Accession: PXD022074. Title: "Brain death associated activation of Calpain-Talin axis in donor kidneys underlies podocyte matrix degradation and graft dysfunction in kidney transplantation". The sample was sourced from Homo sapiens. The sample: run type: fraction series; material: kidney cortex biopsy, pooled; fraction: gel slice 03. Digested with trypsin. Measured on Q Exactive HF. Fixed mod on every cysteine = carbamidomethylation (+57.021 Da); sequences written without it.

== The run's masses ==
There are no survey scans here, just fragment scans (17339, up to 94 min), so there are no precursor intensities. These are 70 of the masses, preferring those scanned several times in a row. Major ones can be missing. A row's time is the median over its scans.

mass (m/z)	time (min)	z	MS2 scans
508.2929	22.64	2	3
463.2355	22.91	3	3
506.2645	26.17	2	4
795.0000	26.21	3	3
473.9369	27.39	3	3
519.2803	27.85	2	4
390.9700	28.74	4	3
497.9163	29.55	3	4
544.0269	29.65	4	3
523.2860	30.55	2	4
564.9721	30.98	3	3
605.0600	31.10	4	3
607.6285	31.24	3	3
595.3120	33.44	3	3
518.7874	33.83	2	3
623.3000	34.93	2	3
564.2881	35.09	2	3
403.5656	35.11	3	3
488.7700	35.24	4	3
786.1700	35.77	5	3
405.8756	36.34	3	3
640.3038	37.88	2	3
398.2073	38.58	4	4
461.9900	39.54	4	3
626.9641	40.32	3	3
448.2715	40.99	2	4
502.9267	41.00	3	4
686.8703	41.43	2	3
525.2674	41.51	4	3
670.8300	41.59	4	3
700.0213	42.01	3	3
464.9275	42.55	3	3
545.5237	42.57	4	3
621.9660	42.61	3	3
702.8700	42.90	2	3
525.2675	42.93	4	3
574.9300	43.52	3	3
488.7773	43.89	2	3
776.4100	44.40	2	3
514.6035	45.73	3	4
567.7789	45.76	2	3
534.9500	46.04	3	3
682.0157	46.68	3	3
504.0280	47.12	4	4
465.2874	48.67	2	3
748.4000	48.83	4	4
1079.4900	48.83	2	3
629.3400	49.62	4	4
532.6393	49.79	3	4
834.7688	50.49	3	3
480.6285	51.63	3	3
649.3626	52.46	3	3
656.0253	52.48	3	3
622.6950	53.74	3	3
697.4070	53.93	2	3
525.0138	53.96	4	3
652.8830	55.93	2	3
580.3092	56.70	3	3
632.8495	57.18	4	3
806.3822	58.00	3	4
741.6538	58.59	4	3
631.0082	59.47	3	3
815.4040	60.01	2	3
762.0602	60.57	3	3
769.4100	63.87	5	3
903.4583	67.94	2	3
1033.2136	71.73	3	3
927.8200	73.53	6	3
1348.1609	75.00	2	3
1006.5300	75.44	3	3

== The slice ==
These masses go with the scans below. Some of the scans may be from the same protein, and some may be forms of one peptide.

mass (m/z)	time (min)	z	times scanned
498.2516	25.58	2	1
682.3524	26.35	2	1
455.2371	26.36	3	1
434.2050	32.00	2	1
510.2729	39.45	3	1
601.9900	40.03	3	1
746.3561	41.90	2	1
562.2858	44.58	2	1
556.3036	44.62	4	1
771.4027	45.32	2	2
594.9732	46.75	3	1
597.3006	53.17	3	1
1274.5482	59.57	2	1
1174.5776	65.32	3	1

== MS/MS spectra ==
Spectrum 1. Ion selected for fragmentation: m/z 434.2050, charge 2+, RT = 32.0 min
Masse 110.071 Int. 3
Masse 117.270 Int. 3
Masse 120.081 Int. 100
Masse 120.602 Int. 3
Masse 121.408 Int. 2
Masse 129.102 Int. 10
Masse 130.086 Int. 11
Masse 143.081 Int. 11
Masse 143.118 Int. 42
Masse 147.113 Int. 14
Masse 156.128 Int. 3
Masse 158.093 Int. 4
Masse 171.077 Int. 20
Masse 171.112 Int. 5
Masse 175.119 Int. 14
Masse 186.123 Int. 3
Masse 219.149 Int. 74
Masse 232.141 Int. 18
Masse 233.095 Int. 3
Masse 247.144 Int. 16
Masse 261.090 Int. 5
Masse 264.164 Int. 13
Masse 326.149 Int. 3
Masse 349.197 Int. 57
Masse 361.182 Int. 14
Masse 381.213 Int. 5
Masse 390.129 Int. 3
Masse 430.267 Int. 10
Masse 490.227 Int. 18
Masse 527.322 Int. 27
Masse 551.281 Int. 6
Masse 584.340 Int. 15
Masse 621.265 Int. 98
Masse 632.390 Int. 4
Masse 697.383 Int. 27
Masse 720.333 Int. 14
Ions assigned: 175.119: y_1, 232.141: y_2, 361.182: y_3, 490.227: y_4, 621.265: y_5, 720.333: y_6, 247.144: b_2, 158.093: y_1-NH3, 219.149: a_2, 233.095: internal ME-CO, 261.090: internal ME, 120.081: imm. F
ID: FVMEEGR, 0.99
From: Fructose-1,6-bisphosphatase 1 (FBP1, P09467)

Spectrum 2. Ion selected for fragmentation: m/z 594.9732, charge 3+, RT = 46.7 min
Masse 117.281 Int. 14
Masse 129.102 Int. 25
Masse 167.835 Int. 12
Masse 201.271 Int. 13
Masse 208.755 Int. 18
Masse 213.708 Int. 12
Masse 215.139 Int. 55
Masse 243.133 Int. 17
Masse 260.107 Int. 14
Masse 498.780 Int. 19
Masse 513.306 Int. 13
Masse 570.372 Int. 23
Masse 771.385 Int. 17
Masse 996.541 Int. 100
Ions assigned: 570.372: y_5, 996.541: y_9, 498.780: y_9²⁺, 243.133: b_2, 129.102: y_1-H2O, 215.139: a_2, 260.107: internal MQ
ID: IEGEMQVPDVDIRGPK, 0.60
From: Neuroblast differentiation-associated protein AHNAK (AHNAK, Q09666), if the peptide is right

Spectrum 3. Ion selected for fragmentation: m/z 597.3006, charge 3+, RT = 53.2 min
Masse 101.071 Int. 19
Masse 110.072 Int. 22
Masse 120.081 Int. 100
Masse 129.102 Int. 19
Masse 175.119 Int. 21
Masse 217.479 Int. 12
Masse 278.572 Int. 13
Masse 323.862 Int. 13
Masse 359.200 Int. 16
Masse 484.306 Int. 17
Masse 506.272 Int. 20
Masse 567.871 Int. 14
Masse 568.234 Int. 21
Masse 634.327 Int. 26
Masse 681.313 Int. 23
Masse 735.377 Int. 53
Ions assigned: 175.119: y_1, 359.200: y_3, 506.272: y_4, 634.327: y_5, 735.377: y_6, 568.234: b_5, 681.313: b_6, 101.071: imm. Q, 110.072: imm. H, 120.081: imm. F
ID: SEHDVLFQVTQFPSR, 0.99
From: Chondroitin sulfate proteoglycan 4 (CSPG4, Q6UVK1)

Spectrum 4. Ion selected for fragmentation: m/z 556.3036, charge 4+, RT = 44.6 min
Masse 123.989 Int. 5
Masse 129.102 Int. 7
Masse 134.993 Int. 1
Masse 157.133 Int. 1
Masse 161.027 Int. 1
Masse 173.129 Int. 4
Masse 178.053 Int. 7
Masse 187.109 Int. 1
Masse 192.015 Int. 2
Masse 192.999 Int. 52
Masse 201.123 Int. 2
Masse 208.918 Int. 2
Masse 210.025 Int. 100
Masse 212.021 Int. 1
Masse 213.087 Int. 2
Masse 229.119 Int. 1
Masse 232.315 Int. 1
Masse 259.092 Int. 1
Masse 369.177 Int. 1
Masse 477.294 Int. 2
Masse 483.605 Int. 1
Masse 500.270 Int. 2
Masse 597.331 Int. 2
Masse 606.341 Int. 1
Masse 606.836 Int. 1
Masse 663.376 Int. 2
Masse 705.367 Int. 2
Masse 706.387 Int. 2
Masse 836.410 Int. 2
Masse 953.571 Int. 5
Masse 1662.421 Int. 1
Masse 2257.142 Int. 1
Ions assigned: 953.571: y_9, 477.294: y_9²⁺, 606.341: y_11²⁺, 706.387: y_13²⁺, 229.119: b_2, 500.270: b_5, 597.331: b_6, 129.102: y_1-H2O, 201.123: a_2
ID: IDVTAPDVSIEEPEGKLKGPK, 0.90
From: Neuroblast differentiation-associated protein AHNAK (AHNAK, Q09666)

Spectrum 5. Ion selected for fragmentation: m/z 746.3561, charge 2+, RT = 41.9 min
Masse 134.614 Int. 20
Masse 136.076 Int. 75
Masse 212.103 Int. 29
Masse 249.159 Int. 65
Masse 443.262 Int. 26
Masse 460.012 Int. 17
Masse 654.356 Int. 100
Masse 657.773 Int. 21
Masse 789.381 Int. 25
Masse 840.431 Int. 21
Ions assigned: 443.262: y_4, 654.356: y_6, 840.431: y_7, 249.159: a_2, 212.103: internal PN, 136.076: imm. Y
ID: IYNCTWPNPAQK, 0.90
From: Inositol 1,4,5-trisphosphate-gated calcium channel ITPR2 (ITPR2, Q14571)

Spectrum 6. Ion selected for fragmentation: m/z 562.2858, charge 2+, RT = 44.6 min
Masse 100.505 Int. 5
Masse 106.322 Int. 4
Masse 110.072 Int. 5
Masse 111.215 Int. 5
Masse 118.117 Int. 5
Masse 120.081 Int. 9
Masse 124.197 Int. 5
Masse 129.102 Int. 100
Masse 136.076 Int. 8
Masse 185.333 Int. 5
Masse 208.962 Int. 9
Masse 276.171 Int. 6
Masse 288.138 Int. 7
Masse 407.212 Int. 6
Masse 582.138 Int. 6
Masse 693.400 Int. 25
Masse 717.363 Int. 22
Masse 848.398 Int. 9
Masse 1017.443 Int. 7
Ions assigned: 717.363: y_6, 848.398: y_7, 276.171: b_2, 407.212: b_3, 129.102: y_1-H2O, 120.081: imm. F
ID: FKMPDMNIK, 0.90
From: Neuroblast differentiation-associated protein AHNAK (AHNAK, Q09666)

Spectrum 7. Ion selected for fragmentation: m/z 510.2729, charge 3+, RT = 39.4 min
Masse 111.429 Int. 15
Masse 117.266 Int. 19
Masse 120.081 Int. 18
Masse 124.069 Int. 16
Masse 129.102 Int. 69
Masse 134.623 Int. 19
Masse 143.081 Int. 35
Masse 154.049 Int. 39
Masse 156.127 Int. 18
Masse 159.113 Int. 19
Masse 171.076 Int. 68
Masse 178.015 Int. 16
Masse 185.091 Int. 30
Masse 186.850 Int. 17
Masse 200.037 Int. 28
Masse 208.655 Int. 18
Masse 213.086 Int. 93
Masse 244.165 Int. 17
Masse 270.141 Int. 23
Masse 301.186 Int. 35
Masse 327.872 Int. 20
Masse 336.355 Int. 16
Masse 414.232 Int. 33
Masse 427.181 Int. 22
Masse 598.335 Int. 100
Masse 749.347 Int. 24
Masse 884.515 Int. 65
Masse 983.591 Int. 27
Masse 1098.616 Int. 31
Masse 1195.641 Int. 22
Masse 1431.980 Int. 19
Ions assigned: 244.165: y_2, 301.186: y_3, 884.515: y_8, 983.591: y_9, 1098.616: y_10, 598.335: y_11²⁺, 129.102: y_1-H2O, 159.113: a_2, 427.181: internal PDVD
ID: VSM(ox)PDVDLNLKGPK, 0.90
From: Neuroblast differentiation-associated protein AHNAK (AHNAK, Q09666)

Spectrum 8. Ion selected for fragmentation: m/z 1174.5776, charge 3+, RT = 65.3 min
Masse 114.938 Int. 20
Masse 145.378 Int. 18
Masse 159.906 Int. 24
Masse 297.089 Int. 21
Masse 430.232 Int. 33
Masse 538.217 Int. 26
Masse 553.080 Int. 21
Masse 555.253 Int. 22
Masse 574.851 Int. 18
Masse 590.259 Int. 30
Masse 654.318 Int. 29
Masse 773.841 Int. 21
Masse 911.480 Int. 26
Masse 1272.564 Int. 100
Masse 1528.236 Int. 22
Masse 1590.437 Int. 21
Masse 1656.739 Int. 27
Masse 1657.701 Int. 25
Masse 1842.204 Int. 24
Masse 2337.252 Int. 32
Ions assigned: 430.232: y_4, 590.259: y_5, 1272.564: y_11, 654.318: b_7-H2O
ID: GDVDVSVPKLEGDLTGPSVGVEVPDVELECPDAK, 0.60
From: Neuroblast differentiation-associated protein AHNAK (AHNAK, Q09666), if the peptide is right

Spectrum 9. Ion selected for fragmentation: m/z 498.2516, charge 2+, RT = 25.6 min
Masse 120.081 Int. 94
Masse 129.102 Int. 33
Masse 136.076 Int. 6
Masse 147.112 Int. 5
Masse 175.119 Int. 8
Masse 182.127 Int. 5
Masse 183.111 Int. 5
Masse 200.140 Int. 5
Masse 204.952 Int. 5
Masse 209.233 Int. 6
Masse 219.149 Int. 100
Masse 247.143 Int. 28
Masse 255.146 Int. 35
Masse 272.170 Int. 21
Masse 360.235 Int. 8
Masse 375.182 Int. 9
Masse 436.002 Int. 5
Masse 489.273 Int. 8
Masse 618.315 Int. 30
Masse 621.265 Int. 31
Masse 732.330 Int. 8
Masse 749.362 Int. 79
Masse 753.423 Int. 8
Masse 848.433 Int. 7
Against scan 1, this peptide measures about 128.09 Da heavier. Shared peaks include that scan's b_2. Moved by the same mass: scan 1's y_2 to 360.235 (y_3 here), y_3 to 489.273 (y_4 here), y_4 to 618.315 (y_5 here), y_5 to 749.362 (y_6 here), y_6 to 848.433 (y_7 here).
Ions assigned: 147.112: y_1, 360.235: y_3, 489.273: y_4, 618.315: y_5, 749.362: y_6, 375.182: y_6²⁺, 848.433: y_7, 247.143: b_2, 129.102: y_1-H2O, 732.330: y_6-NH3, 219.149: a_2, 120.081: imm. F
ID: FVMEEGRK, 0.99
From: Fructose-1,6-bisphosphatase 1 (FBP1, P09467)

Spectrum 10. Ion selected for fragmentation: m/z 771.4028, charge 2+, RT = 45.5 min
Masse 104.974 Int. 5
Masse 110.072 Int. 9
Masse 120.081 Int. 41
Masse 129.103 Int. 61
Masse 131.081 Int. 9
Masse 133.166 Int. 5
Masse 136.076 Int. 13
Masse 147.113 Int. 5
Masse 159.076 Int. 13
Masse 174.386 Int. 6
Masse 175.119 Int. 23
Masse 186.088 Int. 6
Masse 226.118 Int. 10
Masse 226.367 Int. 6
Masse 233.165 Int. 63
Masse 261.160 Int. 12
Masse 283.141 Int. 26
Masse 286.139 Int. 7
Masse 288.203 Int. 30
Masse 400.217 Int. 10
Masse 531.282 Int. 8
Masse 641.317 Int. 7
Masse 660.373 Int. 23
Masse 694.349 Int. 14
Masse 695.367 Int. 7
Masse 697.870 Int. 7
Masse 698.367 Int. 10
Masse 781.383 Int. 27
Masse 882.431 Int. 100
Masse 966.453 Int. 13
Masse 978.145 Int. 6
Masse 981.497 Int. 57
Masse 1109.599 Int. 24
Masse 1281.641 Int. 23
Ions assigned: 175.119: y_1, 288.203: y_2, 531.282: y_5, 694.349: y_6, 781.383: y_7, 882.431: y_8, 981.497: y_9, 1109.599: y_10, 1281.641: y_12, 641.317: y_12²⁺, 697.870: y_13²⁺, 261.160: b_2, 660.373: b_6, 400.217: y_3-NH3, 233.165: a_2, 286.139: internal LGD, 120.081: imm. F, 136.076: imm. Y, 698.367: y_13²⁺ iso1
ID: FLGDKVTSYGGELR, 0.99
From: Basement membrane-specific heparan sulfate proteoglycan core protein (HSPG2, P98160)

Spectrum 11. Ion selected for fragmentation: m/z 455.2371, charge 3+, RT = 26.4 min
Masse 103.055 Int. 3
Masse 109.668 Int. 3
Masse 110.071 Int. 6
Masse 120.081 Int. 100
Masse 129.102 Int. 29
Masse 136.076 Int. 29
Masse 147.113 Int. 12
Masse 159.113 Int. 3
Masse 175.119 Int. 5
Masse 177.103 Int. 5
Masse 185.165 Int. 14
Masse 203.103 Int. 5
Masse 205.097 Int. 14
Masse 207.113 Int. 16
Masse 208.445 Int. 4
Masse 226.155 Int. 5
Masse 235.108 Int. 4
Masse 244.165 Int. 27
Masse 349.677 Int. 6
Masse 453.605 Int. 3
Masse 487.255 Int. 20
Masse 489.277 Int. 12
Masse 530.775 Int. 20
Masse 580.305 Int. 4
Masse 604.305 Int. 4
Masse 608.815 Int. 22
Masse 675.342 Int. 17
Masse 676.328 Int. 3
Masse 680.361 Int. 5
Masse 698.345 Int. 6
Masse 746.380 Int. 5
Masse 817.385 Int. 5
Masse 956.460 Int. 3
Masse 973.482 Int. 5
Ions assigned: 147.113: y_1, 244.165: y_2, 487.255: y_9²⁺, 530.775: y_10²⁺, 580.305: y_11²⁺, 608.815: y_12²⁺, 205.097: b_2, 129.102: y_1-H2O, 226.155: y_2-H2O, 817.385: b_8-NH3, 177.103: a_2, 120.081: imm. F
ID: FGVSTGREGQTPK, 0.99
From: Neuroblast differentiation-associated protein AHNAK (AHNAK, Q09666)

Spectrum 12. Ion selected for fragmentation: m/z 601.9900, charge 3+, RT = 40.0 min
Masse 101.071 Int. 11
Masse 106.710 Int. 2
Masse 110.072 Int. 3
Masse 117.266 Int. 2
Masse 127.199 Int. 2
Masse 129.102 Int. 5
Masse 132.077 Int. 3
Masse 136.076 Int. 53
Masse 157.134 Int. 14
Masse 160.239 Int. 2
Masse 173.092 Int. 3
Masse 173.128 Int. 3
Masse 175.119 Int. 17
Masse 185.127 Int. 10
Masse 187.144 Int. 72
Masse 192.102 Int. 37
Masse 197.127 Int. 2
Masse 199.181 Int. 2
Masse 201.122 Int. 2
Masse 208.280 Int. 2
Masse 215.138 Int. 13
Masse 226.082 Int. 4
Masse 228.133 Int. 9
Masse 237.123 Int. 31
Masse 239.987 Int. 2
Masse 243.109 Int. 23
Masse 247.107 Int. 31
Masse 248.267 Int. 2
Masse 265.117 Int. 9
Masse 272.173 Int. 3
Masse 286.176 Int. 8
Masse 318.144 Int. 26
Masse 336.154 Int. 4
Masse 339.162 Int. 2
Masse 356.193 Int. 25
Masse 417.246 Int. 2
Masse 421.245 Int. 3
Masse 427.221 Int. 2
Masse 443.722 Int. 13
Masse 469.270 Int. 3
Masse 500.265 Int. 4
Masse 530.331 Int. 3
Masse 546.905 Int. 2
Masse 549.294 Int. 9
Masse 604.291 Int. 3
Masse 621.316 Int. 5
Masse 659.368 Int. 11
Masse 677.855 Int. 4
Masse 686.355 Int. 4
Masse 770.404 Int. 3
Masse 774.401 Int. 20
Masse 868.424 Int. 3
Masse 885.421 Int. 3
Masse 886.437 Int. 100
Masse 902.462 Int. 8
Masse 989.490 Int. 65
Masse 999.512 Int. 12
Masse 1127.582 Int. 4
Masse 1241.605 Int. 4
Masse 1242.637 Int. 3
Ions assigned: -
ID: no peptide assigned

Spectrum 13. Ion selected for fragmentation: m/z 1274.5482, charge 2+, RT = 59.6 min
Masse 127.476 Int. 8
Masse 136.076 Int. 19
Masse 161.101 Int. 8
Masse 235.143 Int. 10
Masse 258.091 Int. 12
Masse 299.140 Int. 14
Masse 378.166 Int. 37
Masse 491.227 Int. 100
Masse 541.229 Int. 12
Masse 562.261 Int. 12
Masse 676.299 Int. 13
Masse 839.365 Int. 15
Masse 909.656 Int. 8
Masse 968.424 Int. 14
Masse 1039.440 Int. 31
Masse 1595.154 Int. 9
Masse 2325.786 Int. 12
Ions assigned: 491.227: y_4, 562.261: y_5, 676.299: y_6, 839.365: y_7, 968.424: y_8, 1039.440: y_9, 378.166: b_3, 541.229: b_4, 235.143: a_2, 258.091: internal PC, 136.076: imm. Y
ID: VYDYYETDEFAIAEYNAPCSK, 0.90
From: Alpha-2-macroglobulin (A2M, P01023)

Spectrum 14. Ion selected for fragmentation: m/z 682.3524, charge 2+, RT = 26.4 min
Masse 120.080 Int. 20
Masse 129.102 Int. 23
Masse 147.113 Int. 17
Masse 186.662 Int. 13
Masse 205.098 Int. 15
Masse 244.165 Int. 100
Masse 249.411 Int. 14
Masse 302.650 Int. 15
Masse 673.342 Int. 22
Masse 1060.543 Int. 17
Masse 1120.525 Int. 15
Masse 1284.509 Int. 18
The same neutral mass as scan 11, in a different charge state and at about the same time. Recurring here: scan 11's b_2, y_1 and y_2.
Ions assigned: 147.113: y_1, 244.165: y_2, 1060.543: y_10, 205.098: b_2, 1120.525: b_11, 129.102: y_1-H2O, 673.342: precursor-H2O²⁺, 120.080: imm. F
ID: FGVSTGREGQTPK, 0.90
From: Neuroblast differentiation-associated protein AHNAK (AHNAK, Q09666)

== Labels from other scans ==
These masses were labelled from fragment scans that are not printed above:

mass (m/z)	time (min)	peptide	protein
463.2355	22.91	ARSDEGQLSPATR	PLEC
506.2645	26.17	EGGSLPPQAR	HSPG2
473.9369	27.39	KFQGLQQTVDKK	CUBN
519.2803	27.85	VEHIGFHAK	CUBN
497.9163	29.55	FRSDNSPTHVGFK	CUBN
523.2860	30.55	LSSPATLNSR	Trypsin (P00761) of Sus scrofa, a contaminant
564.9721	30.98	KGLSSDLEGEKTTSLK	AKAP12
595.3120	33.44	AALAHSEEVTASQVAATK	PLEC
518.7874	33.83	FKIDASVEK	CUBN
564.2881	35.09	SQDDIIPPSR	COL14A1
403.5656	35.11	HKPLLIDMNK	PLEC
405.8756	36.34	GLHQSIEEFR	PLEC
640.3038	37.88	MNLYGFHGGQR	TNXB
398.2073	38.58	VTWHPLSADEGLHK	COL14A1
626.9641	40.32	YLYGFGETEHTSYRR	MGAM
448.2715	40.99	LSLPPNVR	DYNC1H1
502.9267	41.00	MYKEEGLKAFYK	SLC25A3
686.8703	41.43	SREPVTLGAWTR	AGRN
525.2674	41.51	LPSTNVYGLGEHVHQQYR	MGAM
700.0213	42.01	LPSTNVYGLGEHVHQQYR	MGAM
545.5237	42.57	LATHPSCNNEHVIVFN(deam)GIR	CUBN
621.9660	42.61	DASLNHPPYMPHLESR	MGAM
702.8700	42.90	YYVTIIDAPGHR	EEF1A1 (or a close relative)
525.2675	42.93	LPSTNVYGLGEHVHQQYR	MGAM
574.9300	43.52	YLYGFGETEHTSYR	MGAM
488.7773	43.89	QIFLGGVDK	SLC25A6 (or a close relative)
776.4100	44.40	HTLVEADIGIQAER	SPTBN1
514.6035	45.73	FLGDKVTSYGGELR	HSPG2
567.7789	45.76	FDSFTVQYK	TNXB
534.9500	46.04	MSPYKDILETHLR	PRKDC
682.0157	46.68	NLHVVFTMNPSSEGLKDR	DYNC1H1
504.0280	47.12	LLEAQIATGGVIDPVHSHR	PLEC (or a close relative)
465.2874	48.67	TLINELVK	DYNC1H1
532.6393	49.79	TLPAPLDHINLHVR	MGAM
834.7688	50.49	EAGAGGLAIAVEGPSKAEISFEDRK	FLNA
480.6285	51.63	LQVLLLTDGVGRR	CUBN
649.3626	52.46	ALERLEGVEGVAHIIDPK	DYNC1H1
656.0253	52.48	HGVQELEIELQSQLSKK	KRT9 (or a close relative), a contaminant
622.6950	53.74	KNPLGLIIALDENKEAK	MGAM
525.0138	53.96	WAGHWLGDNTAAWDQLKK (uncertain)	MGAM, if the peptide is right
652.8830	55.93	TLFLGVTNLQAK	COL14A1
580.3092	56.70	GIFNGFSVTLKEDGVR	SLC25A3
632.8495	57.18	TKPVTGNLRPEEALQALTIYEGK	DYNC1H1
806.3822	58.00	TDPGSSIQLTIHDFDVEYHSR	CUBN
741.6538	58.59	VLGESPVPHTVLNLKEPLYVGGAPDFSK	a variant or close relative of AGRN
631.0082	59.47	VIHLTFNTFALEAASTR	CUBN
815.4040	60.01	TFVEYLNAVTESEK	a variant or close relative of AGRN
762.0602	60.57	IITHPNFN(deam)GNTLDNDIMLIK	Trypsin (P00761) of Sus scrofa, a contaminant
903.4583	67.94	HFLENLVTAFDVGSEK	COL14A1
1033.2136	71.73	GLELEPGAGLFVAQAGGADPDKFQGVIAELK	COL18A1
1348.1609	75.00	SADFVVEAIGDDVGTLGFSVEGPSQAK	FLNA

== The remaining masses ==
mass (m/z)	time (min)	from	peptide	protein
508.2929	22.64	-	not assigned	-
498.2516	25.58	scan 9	FVMEEGRK	FBP1
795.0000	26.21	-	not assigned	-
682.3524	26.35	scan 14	FGVSTGREGQTPK	AHNAK
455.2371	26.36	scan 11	FGVSTGREGQTPK	AHNAK
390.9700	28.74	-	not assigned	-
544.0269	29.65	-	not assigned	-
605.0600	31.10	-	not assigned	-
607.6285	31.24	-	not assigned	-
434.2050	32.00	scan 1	FVMEEGR	FBP1
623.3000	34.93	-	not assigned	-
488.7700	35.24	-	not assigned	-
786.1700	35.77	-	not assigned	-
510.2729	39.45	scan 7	VSM(ox)PDVDLNLKGPK	AHNAK
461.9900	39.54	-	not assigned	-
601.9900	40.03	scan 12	not assigned	-
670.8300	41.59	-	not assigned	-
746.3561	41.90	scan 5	IYNCTWPNPAQK	ITPR2
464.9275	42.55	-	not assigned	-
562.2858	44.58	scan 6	FKMPDMNIK	AHNAK
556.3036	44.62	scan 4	IDVTAPDVSIEEPEGKLKGPK	AHNAK
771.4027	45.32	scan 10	FLGDKVTSYGGELR	HSPG2
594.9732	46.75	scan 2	IEGEMQVPDVDIRGPK (uncertain)	AHNAK, if the peptide is right
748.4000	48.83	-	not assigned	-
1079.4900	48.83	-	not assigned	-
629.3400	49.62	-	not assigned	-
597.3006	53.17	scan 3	SEHDVLFQVTQFPSR	CSPG4
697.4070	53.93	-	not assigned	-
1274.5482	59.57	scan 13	VYDYYETDEFAIAEYNAPCSK	A2M
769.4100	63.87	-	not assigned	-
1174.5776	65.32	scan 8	GDVDVSVPKLEGDLTGPSVGVEVPDVELECPDAK (uncertain)	AHNAK, if the peptide is right
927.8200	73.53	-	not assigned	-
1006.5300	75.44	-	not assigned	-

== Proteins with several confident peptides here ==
- Scans 1 and 9: 2 peptides of Fructose-1,6-bisphosphatase 1 (FBP1, P09467). These scans cover residues 17-24 of its 338 residues.
- Scans 4, 6, 7, 11 and 14: 4 peptides of Neuroblast differentiation-associated protein AHNAK (AHNAK, Q09666). These scans cover residues 314-326, 785-805, 1781-1794 and 3531-3539 of its 5890 residues. Scans 2 and 8 may belong here too.